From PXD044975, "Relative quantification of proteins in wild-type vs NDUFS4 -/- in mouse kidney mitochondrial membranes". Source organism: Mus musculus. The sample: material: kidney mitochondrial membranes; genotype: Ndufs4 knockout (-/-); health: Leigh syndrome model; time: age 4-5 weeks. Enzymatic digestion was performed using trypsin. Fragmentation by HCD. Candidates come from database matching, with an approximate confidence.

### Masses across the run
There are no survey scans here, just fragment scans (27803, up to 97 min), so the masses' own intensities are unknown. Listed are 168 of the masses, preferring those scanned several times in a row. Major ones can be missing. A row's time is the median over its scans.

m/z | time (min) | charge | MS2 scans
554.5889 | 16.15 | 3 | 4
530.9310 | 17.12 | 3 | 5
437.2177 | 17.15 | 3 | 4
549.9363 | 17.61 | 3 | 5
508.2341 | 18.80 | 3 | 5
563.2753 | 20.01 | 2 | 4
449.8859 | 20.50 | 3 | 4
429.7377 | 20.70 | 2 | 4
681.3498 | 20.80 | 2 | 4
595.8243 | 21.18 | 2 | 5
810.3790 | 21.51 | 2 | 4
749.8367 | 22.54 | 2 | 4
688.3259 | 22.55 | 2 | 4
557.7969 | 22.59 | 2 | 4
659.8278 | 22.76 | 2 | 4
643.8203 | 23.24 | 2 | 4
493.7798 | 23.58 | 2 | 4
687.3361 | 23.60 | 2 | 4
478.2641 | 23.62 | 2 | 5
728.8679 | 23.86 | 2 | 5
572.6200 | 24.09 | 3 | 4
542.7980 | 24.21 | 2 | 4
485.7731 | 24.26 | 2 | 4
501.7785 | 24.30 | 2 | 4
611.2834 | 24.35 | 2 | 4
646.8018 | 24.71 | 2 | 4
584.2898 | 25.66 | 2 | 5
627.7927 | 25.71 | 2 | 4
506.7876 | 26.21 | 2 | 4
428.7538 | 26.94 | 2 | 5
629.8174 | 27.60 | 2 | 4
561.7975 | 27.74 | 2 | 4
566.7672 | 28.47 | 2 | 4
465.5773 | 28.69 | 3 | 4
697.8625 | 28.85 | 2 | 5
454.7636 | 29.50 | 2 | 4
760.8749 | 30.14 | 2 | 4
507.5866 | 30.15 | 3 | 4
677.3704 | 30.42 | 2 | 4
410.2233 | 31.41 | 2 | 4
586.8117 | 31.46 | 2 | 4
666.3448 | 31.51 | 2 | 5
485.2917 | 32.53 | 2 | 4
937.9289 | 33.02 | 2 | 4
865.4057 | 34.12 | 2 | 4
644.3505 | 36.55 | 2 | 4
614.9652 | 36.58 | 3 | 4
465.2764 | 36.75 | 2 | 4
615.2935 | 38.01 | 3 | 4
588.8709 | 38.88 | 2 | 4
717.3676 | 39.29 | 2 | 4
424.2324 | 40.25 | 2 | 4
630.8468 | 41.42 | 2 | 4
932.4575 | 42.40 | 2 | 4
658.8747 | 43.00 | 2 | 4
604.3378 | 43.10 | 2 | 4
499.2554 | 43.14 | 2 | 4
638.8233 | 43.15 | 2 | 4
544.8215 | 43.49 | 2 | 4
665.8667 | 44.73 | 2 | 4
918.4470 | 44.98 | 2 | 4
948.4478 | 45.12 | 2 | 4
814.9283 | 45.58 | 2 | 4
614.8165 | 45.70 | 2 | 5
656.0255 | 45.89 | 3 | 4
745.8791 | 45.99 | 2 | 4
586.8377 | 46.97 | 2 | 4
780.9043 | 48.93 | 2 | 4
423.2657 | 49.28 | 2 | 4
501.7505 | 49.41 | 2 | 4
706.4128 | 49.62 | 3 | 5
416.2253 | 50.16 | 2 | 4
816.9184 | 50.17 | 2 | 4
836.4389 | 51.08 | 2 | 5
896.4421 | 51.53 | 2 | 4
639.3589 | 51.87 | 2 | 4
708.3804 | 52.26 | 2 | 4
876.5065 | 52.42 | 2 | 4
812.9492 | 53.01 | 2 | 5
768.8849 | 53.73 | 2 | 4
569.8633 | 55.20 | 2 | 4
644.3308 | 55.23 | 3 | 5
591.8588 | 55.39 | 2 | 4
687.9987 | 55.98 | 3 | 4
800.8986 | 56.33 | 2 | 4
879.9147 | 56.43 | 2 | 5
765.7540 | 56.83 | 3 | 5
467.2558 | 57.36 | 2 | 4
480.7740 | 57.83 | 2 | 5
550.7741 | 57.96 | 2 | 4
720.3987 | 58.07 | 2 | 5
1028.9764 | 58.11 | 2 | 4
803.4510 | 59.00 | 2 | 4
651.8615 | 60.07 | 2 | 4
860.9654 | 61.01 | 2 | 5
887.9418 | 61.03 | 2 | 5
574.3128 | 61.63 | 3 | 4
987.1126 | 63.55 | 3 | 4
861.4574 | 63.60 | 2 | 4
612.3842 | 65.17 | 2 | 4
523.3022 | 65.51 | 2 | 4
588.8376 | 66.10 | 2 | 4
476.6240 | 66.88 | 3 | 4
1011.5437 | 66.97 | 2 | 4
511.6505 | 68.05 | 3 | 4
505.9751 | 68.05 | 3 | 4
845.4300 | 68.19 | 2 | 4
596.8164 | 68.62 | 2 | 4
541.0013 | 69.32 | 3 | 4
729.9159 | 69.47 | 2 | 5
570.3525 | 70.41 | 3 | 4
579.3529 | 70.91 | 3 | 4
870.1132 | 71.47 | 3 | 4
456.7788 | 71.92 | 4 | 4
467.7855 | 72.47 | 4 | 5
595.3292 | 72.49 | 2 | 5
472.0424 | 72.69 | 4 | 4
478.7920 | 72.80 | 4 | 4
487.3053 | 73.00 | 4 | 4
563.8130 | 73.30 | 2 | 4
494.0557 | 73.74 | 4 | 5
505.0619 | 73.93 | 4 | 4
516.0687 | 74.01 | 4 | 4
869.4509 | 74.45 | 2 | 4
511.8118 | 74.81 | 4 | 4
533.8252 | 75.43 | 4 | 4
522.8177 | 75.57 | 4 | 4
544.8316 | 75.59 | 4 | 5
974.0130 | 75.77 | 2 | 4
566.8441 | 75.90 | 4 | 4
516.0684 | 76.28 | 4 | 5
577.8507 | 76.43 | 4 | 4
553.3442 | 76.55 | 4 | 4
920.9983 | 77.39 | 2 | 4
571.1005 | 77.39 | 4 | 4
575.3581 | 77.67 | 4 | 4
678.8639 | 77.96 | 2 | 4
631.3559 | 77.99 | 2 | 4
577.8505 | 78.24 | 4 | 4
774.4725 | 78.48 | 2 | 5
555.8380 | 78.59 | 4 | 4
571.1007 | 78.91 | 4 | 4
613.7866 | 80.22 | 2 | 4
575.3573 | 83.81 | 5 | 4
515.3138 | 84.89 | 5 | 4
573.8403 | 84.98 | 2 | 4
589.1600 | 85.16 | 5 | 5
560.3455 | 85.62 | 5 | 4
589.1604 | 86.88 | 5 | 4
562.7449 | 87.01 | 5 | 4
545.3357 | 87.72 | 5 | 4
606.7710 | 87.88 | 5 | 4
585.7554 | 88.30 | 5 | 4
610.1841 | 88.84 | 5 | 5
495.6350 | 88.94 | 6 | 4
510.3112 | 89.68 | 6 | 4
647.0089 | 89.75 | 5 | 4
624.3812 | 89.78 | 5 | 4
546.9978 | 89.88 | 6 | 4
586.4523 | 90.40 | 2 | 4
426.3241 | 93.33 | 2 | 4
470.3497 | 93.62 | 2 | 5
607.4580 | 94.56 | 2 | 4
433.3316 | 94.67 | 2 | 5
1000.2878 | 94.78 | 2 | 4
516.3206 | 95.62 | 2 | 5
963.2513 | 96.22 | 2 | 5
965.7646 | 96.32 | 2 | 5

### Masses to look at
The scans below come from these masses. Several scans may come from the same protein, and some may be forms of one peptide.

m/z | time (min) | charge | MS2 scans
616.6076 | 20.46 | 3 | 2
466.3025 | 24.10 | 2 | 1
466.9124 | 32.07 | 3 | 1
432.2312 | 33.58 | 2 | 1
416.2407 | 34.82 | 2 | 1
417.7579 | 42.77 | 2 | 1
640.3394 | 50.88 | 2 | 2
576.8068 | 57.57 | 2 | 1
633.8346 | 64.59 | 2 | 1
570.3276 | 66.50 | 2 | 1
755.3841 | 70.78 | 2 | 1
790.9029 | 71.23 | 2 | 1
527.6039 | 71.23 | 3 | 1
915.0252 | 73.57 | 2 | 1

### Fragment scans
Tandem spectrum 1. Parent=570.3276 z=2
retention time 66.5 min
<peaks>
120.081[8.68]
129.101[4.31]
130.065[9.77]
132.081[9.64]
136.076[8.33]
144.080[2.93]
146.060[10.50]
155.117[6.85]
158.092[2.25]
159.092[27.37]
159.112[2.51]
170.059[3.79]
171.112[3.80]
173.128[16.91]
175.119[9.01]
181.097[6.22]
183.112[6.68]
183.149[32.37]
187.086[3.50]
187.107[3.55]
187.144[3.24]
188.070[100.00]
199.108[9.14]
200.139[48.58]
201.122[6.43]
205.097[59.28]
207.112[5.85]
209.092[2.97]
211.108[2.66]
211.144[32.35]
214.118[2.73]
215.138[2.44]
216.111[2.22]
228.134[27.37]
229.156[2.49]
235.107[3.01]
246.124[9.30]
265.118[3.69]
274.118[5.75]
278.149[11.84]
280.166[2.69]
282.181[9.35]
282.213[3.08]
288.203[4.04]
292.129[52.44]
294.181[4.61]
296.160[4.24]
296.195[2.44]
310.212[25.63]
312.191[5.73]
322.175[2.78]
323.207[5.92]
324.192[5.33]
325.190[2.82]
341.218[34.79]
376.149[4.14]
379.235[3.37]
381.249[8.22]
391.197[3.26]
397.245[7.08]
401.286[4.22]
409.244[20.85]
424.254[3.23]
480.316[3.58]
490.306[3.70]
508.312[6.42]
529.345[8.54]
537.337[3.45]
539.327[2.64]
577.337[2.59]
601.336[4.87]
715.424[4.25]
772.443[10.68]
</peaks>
Likeliest peptide: NLLPTPIVSW [99%]
Source protein: Flavin-containing monooxygenase 1 (Fmo1, P50285)
Peak annotations:
205.10: y1
292.13: y2
391.20: y3
601.34: y5
228.13: b2
341.22: b3
187.09: y1-H2O
274.12: y2-H2O
211.11: b2-NH3
323.21: b3-H2O
324.19: b3-NH3
200.14: a2
278.15: internal PTP-H2O
294.18: internal LPT-H2O
296.16: internal PTP
310.21: internal PIV
312.19: internal LPT
397.25: internal PIVS
409.24: internal LPTP
508.31: internal PTPIV
159.09: imm. W

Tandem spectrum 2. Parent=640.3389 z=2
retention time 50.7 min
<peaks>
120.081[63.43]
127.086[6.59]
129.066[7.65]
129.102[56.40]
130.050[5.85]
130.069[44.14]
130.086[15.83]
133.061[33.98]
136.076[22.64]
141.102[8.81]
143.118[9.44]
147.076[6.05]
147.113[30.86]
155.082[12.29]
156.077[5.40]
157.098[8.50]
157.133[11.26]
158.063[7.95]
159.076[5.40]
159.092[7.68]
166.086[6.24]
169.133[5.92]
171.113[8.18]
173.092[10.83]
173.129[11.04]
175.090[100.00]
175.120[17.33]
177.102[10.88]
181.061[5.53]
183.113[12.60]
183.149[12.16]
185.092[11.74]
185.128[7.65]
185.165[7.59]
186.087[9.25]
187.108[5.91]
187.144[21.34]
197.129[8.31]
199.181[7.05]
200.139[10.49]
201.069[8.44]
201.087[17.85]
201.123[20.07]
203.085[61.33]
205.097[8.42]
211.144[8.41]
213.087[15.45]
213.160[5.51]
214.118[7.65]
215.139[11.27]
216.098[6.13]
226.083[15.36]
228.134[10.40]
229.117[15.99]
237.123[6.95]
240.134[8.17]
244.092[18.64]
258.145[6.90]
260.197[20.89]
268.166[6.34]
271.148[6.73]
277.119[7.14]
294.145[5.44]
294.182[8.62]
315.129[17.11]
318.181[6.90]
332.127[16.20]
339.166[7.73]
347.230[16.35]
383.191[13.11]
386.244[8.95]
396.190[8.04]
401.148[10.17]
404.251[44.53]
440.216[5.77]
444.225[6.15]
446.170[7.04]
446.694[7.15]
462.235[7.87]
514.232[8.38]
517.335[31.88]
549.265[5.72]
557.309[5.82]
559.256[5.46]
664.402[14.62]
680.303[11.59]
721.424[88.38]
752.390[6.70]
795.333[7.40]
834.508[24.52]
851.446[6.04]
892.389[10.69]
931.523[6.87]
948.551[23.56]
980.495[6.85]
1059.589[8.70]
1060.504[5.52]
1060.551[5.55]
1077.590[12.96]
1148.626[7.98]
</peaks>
Likeliest peptide: MAENLGFLGSLK [99%]
Source protein: Succinate--CoA ligase [GDP-forming] subunit beta, mitochondrial (Suclg2, Q9Z2I8)
Peak annotations:
147.11: y1
260.20: y2
347.23: y3
404.25: y4
517.34: y5
664.40: y6
721.42: y7
834.51: y8
948.55: y9
1077.59: y10
1148.63: y11
203.09: b2
332.13: b3
446.17: b4
559.26: b5
129.10: y1-H2O
130.09: y1-NH3
386.24: y4-H2O
931.52: y9-NH3
1059.59: y10-H2O
175.09: a2
143.12: internal LG-CO
171.11: internal LG
173.09: internal AE-CO
173.13: internal SL-CO
177.10: internal GF-CO
183.11: internal SL-H2O
200.14: internal NL-CO
201.09: internal AE
201.12: internal SL
205.10: internal GF
216.10: internal EN-CO
226.08: internal EN-H2O
228.13: internal NL
240.13: internal LGS-H2O
244.09: internal EN
258.15: internal LGS
315.13: internal AEN
318.18: internal LGF
120.08: imm. F

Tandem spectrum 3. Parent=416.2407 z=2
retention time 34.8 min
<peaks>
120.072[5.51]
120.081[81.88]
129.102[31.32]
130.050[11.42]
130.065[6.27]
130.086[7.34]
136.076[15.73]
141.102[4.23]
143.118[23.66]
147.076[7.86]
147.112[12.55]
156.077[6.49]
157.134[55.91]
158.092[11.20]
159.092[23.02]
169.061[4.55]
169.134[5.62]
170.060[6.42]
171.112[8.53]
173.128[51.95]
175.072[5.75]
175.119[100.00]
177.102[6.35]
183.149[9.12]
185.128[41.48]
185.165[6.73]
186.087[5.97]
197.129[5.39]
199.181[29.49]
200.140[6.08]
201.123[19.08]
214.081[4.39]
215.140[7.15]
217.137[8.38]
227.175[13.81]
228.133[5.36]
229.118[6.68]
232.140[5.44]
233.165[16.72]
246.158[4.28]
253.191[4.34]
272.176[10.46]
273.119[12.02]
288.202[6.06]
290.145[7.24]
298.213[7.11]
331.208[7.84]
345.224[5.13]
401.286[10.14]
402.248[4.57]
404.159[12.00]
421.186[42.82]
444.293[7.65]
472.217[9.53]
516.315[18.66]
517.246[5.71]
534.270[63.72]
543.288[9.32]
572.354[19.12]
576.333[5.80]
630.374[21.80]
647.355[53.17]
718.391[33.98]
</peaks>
Likeliest peptide: LAILMDR [99%]
Source protein: Succinate--CoA ligase [GDP-forming] subunit beta, mitochondrial (Suclg2, Q9Z2I8)
Peak annotations:
175.12: y1
290.15: y2
421.19: y3
534.27: y4
647.36: y5
718.39: y6
185.13: b2
298.21: b3
158.09: y1-NH3
273.12: y2-NH3
404.16: y3-NH3
517.25: y4-NH3
157.13: a2
199.18: internal IL-CO
227.18: internal IL

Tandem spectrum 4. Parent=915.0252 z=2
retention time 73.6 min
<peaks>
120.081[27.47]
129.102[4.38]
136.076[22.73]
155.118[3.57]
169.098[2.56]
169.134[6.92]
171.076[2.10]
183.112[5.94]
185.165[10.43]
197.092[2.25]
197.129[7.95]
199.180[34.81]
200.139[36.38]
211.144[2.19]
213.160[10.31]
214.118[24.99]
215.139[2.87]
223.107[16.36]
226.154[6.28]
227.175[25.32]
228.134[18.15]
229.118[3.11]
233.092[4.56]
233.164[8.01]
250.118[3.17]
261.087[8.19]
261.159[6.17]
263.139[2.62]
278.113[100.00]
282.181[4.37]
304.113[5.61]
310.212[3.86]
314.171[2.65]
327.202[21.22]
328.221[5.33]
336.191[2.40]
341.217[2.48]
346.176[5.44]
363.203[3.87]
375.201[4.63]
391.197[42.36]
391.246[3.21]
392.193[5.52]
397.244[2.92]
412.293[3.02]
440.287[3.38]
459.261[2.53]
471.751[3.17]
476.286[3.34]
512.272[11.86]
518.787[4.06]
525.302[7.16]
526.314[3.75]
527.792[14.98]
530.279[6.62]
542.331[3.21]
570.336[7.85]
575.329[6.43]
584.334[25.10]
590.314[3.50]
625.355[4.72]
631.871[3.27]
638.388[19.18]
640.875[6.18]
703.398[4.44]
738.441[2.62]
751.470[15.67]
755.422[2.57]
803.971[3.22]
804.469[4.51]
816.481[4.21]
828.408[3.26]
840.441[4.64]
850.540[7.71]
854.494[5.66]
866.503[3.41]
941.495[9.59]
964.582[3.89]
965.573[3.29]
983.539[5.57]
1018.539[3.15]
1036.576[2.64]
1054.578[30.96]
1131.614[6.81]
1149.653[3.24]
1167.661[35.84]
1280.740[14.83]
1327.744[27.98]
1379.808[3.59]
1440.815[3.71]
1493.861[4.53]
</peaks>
Likeliest peptide: LLTSDPKVEAILVNIFG [99%]
Source protein: Succinate--CoA ligase [GDP-forming] subunit beta, mitochondrial (Suclg2, Q9Z2I8)
Peak annotations:
223.11: y2
336.19: y3
227.18: b2
328.22: b3
530.28: b5
755.42: b7
854.49: b8
983.54: b9
1054.58: b10
527.79: b10++
1167.66: b11
584.33: b11++
1280.74: b12
640.88: b12++
1379.81: b13
1493.86: b14
803.97: b15++
310.21: b3-H2O
397.24: b4-H2O
512.27: b5-H2O
1036.58: b10-H2O
518.79: b10-H2O++
1149.65: b11-H2O
575.33: b11-H2O++
631.87: b12-H2O++
199.18: a2
304.11: internal TSD
314.17: internal EAI
327.20: internal LVN
375.20: internal NIF
440.29: internal ILVN
525.30: internal PKVEA
638.39: internal PKVEAI
120.08: imm. F
804.47: b15++ isotope

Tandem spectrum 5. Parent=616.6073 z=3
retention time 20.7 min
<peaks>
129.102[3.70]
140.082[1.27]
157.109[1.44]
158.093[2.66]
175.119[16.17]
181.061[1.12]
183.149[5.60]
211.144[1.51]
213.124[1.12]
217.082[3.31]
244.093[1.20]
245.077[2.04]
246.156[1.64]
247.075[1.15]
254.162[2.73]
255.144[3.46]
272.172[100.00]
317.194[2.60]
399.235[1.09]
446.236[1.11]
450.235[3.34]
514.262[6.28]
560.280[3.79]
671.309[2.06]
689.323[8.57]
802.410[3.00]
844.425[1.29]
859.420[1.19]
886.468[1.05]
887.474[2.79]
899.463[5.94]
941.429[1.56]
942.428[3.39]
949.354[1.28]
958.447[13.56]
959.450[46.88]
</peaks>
Likeliest peptide: MDDKSENEPIENEAAR [99%]
Source protein: Succinate--CoA ligase [GDP-forming] subunit beta, mitochondrial (Suclg2, Q9Z2I8)
Peak annotations:
175.12: y1
246.16: y2
317.19: y3
446.24: y4
560.28: y5
689.32: y6
802.41: y7
899.46: y8
450.24: y8++
247.08: b2
949.35: b8
157.11: y1-H2O
158.09: y1-NH3
671.31: y6-H2O

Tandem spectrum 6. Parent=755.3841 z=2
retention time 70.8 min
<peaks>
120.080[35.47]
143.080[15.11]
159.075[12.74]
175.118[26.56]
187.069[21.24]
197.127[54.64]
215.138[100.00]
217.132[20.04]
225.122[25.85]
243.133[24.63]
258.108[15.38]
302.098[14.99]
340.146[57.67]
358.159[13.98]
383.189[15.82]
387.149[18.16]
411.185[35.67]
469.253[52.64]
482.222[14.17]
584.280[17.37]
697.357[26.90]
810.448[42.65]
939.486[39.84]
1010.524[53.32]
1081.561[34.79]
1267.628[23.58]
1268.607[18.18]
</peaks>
Likeliest peptide: EIDAAAELIDFFR [99%]
Source protein: Delta-1-pyrroline-5-carboxylate dehydrogenase, mitochondrial (Aldh4a1, Q8CHT0)
Peak annotations:
175.12: y1
469.25: y3
584.28: y4
697.36: y5
810.45: y6
939.49: y7
1010.52: y8
1081.56: y9
1267.63: y11
243.13: b2
358.16: b3
225.12: b2-H2O
340.15: b3-H2O
411.19: b4-H2O
482.22: b5-H2O
215.14: a2
143.08: internal AA
159.08: internal DA-CO
187.07: internal DA
258.11: internal DAA
120.08: imm. F

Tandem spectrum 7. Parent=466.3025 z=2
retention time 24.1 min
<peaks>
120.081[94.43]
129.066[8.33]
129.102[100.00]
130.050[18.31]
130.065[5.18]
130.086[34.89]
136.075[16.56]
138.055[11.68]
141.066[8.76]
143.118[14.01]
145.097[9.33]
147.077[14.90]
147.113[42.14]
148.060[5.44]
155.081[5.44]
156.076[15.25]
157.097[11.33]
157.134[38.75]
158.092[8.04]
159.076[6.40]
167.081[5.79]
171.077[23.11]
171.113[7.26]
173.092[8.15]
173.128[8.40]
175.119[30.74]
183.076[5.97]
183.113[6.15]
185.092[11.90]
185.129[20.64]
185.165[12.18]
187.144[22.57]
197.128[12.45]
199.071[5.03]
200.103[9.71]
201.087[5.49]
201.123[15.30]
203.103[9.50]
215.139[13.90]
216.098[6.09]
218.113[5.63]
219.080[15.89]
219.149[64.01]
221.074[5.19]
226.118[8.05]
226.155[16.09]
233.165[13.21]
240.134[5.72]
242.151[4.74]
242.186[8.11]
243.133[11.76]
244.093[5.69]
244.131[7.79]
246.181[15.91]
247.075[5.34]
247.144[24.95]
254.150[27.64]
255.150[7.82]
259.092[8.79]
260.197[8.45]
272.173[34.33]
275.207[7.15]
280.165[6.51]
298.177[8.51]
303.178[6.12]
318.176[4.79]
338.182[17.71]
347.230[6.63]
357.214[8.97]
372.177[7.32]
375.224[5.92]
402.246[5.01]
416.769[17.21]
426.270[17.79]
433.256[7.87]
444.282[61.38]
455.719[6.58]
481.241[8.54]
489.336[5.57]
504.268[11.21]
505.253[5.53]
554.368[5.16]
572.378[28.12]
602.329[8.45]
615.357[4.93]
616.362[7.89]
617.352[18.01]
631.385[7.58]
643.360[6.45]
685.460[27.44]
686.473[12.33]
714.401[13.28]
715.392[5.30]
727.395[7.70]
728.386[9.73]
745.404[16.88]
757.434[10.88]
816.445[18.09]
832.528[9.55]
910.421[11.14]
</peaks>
Likeliest peptide: VFIKPSIK [99%]
Source protein: Flavin-containing monooxygenase 1 (Fmo1, P50285)
Peak annotations:
147.11: y1
260.20: y2
347.23: y3
444.28: y4
572.38: y5
685.46: y6
832.53: y7
416.77: y7++
247.14: b2
129.10: y1-H2O
130.09: y1-NH3
242.19: y2-H2O
426.27: y4-H2O
554.37: y5-H2O
219.15: a2
280.17: internal PSI-H2O
298.18: internal PSI
120.08: imm. F
Looks chimeric with: IAQLEEVK/2 at m/z 465.27, with b2 185.13, y2 246.18, y3 375.22, y4 504.27, y5 617.35, y7 816.45

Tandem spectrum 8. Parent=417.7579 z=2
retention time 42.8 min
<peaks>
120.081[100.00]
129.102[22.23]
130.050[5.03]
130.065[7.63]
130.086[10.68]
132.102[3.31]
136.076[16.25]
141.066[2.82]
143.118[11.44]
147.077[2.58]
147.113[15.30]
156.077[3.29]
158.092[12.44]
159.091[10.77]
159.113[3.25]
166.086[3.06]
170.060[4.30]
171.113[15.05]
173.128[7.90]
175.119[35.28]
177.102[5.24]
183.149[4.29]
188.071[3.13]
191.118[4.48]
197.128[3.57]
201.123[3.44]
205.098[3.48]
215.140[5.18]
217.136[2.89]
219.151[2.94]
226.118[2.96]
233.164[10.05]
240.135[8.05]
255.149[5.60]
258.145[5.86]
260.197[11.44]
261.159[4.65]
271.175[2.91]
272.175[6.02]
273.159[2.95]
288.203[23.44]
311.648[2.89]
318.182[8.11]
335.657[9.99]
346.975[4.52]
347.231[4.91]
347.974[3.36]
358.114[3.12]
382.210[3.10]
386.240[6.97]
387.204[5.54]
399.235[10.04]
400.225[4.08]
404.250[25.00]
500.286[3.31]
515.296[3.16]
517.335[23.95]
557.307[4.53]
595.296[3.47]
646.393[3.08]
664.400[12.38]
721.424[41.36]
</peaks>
Against scan 2, this peptide measures about 445.16 Da lighter. The peaks in common include that scan's y1, y2, y3, y4, y5, y6 and y7.
Likeliest peptide: LGFLGSLK [99%]
Source protein: Succinate--CoA ligase [GDP-forming] subunit beta, mitochondrial (Suclg2, Q9Z2I8)
Peak annotations:
147.11: y1
260.20: y2
347.23: y3
404.25: y4
517.34: y5
664.40: y6
721.42: y7
171.11: b2
318.18: b3
129.10: y1-H2O
130.09: y1-NH3
386.24: y4-H2O
646.39: y6-H2O
557.31: b6-H2O
143.12: a2
173.13: internal SL-CO
177.10: internal GF-CO
201.12: internal SL
205.10: internal GF
233.16: internal FL-CO
240.14: internal LGS-H2O
258.15: internal LGS
261.16: internal FL
120.08: imm. F

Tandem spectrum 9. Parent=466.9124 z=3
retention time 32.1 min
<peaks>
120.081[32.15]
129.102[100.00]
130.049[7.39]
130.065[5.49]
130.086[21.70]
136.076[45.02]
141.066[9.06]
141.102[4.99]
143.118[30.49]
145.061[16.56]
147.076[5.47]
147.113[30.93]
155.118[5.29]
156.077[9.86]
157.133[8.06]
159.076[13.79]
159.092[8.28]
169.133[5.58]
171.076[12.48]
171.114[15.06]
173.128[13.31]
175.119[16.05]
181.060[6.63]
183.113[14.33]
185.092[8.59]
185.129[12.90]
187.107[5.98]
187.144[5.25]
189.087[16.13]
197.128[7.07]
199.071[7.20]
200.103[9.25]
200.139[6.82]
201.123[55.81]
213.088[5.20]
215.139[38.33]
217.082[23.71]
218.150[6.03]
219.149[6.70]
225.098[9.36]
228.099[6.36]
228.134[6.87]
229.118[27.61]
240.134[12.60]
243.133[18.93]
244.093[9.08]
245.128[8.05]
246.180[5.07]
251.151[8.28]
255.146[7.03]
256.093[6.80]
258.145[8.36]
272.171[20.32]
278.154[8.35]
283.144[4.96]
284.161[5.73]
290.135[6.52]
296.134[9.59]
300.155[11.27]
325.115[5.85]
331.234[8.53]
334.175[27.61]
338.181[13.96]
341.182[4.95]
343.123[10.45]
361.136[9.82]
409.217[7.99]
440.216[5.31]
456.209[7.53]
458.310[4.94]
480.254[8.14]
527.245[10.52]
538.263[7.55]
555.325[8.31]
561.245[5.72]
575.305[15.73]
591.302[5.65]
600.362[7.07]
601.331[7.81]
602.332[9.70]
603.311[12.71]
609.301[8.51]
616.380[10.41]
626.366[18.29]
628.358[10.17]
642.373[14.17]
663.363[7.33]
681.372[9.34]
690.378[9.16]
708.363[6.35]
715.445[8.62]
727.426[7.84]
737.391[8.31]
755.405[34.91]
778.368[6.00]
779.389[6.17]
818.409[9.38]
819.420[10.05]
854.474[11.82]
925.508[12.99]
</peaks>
Likeliest peptide: SGTDIAVEASHLAK [99%]
Source protein: Flavin-containing monooxygenase 1 (Fmo1, P50285)
Peak annotations:
147.11: y1
218.15: y2
331.23: y3
555.33: y5
626.37: y6
755.41: y7
854.47: y8
925.51: y9
145.06: b2
361.14: b4
129.10: y1-H2O
130.09: y1-NH3
200.14: y2-H2O
201.12: y2-NH3
737.39: y7-H2O
228.10: b3-H2O
343.12: b4-H2O
456.21: b5-H2O
527.25: b6-H2O
296.13: internal ASH
300.16: internal DIA
338.18: internal SHL
409.22: internal ASHL

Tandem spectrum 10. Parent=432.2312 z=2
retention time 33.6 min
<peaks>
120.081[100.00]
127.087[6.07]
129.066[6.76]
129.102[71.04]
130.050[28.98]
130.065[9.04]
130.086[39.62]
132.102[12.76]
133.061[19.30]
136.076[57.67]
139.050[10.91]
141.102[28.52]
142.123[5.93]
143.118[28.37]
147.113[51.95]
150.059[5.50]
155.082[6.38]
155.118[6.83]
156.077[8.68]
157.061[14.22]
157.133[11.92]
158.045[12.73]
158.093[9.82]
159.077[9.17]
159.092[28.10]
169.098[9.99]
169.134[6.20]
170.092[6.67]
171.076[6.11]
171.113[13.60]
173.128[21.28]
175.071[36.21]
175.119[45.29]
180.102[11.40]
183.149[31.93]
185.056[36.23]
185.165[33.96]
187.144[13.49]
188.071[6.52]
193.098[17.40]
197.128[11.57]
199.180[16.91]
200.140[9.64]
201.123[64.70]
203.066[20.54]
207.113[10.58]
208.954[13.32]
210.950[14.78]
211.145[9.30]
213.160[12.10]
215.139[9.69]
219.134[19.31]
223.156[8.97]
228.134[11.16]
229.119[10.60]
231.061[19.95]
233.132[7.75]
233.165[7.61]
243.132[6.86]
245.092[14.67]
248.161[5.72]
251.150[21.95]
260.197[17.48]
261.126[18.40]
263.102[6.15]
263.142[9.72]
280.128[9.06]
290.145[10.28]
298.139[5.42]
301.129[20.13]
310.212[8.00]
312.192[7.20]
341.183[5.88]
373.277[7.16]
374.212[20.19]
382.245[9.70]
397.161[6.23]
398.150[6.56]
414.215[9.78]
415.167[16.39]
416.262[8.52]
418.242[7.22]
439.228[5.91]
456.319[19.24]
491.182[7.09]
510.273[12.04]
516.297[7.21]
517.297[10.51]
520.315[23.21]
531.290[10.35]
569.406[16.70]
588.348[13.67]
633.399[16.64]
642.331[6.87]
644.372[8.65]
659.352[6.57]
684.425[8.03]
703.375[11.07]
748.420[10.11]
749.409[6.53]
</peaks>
Likeliest peptide: DLDM[+15.9949]LIK [90%]
Source protein: Nucleobindin-2 (Nucb2, P81117)
Peak annotations:
147.11: y1
260.20: y2
373.28: y3
520.32: y4
748.42: y6
229.12: b2
491.18: b4
129.10: y1-H2O
130.09: y1-NH3
456.32: y4-CH4SO
684.43: y6-CH4SO
201.12: a2

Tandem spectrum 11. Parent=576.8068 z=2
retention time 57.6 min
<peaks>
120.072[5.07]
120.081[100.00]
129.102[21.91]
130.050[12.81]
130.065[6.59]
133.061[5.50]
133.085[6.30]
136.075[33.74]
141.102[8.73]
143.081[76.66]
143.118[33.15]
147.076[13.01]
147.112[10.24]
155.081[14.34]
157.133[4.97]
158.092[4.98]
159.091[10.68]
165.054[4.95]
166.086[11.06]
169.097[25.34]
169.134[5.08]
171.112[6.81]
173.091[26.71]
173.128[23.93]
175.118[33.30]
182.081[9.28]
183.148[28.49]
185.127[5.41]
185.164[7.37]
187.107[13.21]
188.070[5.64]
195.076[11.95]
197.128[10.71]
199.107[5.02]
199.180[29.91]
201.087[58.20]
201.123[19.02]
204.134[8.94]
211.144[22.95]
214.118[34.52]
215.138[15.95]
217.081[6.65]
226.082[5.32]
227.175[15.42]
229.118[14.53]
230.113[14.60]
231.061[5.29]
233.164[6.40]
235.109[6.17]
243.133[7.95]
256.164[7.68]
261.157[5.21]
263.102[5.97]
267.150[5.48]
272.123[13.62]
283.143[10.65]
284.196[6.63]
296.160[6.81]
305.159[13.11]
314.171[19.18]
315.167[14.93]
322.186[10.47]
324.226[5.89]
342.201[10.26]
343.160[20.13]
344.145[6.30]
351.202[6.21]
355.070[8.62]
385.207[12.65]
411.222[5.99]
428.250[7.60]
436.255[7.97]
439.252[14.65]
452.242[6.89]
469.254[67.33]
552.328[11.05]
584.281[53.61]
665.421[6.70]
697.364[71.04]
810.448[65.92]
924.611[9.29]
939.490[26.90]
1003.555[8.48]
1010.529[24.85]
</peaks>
Compared with scan 6, the neutral mass is about 357.15 Da lighter. Shared peaks include scan 6's y1, y3, y4, y5, y6, y7 and y8.
Likeliest peptide: AAAELIDFFR [99%]
Source protein: Delta-1-pyrroline-5-carboxylate dehydrogenase, mitochondrial (Aldh4a1, Q8CHT0)
Peak annotations:
175.12: y1
322.19: y2
469.25: y3
584.28: y4
697.36: y5
810.45: y6
939.49: y7
1010.53: y8
143.08: b2
214.12: b3
343.16: b4
158.09: y1-NH3
305.16: y2-NH3
315.17: a4
173.09: internal AE-CO
199.18: internal LI-CO
201.09: internal AE
201.12: internal ID-CO
215.14: internal EL-CO
227.18: internal LI
229.12: internal ID
235.11: internal DF-CO
243.13: internal EL
263.10: internal DF
272.12: internal AAE
296.16: internal AEL-H2O
314.17: internal AEL
342.20: internal LID
385.21: internal AAEL
120.08: imm. F

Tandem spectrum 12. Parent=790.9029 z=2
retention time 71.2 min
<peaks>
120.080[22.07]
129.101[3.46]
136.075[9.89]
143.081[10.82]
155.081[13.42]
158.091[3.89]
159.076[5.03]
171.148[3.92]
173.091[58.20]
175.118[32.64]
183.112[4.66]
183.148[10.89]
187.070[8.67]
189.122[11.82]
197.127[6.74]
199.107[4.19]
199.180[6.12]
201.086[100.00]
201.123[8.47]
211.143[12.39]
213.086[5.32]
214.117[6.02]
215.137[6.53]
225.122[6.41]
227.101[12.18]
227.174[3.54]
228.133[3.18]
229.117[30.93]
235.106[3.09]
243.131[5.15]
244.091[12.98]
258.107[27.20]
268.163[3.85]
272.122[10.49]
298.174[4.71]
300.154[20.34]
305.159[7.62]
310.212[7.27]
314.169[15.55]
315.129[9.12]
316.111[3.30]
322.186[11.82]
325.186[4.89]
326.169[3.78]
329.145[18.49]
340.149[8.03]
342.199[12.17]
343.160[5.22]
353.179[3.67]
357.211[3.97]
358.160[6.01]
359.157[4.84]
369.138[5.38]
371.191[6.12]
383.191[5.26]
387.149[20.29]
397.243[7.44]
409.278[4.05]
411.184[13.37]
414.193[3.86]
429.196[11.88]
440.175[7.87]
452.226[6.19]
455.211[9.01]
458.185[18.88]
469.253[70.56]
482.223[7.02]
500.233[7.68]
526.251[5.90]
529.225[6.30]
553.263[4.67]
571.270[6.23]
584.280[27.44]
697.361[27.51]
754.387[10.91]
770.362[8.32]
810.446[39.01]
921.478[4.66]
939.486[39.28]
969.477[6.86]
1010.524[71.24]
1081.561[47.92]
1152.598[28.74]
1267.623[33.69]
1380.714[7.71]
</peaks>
Against scan 6, the neutral mass is about 71.04 Da heavier. Recurring here: that scan's y3, y4, y5, y6, y7, y8, y9 and y11. Shifted by that mass: scan 6's b2 to 314.17 (b3 here), b3 to 429.20 (b4 here).
Likeliest peptide: AEIDAAAELIDFFR [99%]
Source protein: Delta-1-pyrroline-5-carboxylate dehydrogenase, mitochondrial (Aldh4a1, Q8CHT0)
Peak annotations:
175.12: y1
322.19: y2
469.25: y3
584.28: y4
697.36: y5
810.45: y6
939.49: y7
1010.52: y8
1081.56: y9
1152.60: y10
1267.62: y11
1380.71: y12
201.09: b2
314.17: b3
429.20: b4
500.23: b5
571.27: b6
158.09: y1-NH3
305.16: y2-NH3
452.23: y3-NH3
921.48: y7-H2O
411.18: b4-H2O
482.22: b5-H2O
553.26: b6-H2O
173.09: a2
143.08: internal AA
159.08: internal DA-CO
187.07: internal DA
199.18: internal LI-CO
201.12: internal ID-CO
214.12: internal AAA
215.14: internal EI-CO
225.12: internal EI-H2O
227.17: internal LI
229.12: internal ID
243.13: internal EI
258.11: internal DAA
272.12: internal AAE
300.15: internal IDA
329.15: internal DAAA
340.15: internal EID-H2O
342.20: internal LID
343.16: internal AAAE
358.16: internal EID
371.19: internal IDAA
120.08: imm. F

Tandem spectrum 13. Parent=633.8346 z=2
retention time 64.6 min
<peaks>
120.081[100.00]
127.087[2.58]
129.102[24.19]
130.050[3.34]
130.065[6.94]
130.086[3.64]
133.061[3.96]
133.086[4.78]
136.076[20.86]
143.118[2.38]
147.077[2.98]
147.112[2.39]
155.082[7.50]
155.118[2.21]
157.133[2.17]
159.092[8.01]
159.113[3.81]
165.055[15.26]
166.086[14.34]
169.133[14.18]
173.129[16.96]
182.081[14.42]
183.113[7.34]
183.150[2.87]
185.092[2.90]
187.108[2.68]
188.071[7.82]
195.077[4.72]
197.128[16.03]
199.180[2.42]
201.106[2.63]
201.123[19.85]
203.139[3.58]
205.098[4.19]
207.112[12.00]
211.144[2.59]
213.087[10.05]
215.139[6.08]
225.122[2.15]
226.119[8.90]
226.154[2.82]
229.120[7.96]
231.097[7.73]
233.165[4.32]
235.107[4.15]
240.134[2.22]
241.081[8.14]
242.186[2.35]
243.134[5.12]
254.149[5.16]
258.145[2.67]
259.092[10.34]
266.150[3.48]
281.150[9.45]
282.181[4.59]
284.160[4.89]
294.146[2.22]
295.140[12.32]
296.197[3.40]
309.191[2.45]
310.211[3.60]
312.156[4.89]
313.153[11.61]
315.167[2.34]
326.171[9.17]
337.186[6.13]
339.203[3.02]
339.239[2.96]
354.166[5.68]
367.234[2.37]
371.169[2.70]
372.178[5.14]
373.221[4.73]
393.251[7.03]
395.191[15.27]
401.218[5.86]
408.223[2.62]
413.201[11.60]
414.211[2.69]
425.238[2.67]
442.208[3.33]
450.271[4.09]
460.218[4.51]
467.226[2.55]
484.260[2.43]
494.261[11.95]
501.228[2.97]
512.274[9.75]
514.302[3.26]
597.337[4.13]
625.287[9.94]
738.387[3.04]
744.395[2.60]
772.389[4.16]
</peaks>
Likeliest peptide: EEIFGPVLTVY [65%]
Source protein: Delta-1-pyrroline-5-carboxylate dehydrogenase, mitochondrial (Aldh4a1, Q8CHT0), if the peptide is right
Peak annotations:
182.08: y1
281.15: y2
259.09: b2
372.18: b3
772.39: b7
241.08: b2-H2O
354.17: b3-H2O
231.10: a2
744.40: a7
254.15: internal GPV
310.21: internal PVL
367.23: internal GPVL
401.22: internal FGPV
120.08: imm. F
136.08: imm. Y

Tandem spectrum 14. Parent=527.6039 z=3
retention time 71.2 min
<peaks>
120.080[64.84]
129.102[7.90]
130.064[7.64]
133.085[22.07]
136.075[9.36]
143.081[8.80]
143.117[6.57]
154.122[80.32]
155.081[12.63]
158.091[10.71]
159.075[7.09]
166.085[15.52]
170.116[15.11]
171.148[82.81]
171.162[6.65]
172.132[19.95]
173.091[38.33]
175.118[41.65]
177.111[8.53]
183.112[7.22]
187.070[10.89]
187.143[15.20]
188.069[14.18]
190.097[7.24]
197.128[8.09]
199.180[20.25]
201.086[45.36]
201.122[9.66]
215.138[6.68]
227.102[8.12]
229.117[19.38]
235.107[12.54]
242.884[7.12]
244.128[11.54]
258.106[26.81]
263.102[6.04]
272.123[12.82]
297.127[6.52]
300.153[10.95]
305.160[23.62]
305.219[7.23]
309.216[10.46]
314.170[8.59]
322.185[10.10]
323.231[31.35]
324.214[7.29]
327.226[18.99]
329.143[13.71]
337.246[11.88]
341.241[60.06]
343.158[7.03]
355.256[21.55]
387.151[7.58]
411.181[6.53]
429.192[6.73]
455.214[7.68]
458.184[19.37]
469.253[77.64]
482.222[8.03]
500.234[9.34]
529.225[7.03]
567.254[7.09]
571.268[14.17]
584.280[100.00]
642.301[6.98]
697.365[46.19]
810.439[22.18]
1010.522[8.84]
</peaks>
Same neutral mass as scan 12, at another charge and at about the same time. The peaks in common include scan 12's b6, y1, y2, y3, y4, y5, y6 and y8.
Likeliest peptide: AEIDAAAELIDFFR [99%]
Source protein: Delta-1-pyrroline-5-carboxylate dehydrogenase, mitochondrial (Aldh4a1, Q8CHT0)
Peak annotations:
175.12: y1
322.19: y2
469.25: y3
584.28: y4
697.37: y5
810.44: y6
1010.52: y8
201.09: b2
314.17: b3
429.19: b4
500.23: b5
571.27: b6
642.30: b7
158.09: y1-NH3
305.16: y2-NH3
567.25: y4-NH3
411.18: b4-H2O
482.22: b5-H2O
173.09: a2
143.08: internal AA
159.08: internal DA-CO
187.07: internal DA
201.12: internal ID-CO
229.12: internal ID
235.11: internal DF-CO
258.11: internal DAA
263.10: internal DF
272.12: internal AAE
300.15: internal IDA
329.14: internal DAAA
343.16: internal AAAE
120.08: imm. F

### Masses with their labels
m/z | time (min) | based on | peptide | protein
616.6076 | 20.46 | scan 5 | MDDKSENEPIENEAAR | Suclg2
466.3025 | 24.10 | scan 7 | VFIKPSIK | Fmo1
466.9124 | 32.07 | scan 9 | SGTDIAVEASHLAK | Fmo1
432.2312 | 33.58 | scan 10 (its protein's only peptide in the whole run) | DLDM[+15.9949]LIK | Nucb2 (rests on one peptide)
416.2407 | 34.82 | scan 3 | LAILMDR | Suclg2
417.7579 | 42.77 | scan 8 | LGFLGSLK | Suclg2
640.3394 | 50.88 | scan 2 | MAENLGFLGSLK | Suclg2
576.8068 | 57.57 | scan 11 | AAAELIDFFR | Aldh4a1
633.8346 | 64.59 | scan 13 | EEIFGPVLTVY (uncertain) | Aldh4a1, if the peptide is right
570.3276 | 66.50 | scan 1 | NLLPTPIVSW | Fmo1
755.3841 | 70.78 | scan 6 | EIDAAAELIDFFR | Aldh4a1
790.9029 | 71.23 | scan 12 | AEIDAAAELIDFFR | Aldh4a1
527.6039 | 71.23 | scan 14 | AEIDAAAELIDFFR | Aldh4a1
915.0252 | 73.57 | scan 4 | LLTSDPKVEAILVNIFG | Suclg2

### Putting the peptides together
- Scans 1, 7 and 9: 3 peptides of Flavin-containing monooxygenase 1 (Fmo1, P50285). These scans cover residues 195-208, 245-254 and 297-304 of its 532 residues.
- Scans 2, 3, 4, 5 and 8: 5 peptides of Succinate--CoA ligase [GDP-forming] subunit beta, mitochondrial (Suclg2, Q9Z2I8). These scans cover residues 155-161, 208-219, 277-292 and 349-365 of its 433 residues.
- Scans 6, 11, 12 and 14: 3 peptides of Delta-1-pyrroline-5-carboxylate dehydrogenase, mitochondrial (Aldh4a1, Q8CHT0). These scans cover residues 157-170 of its 562 residues. Scan 13 may belong here too.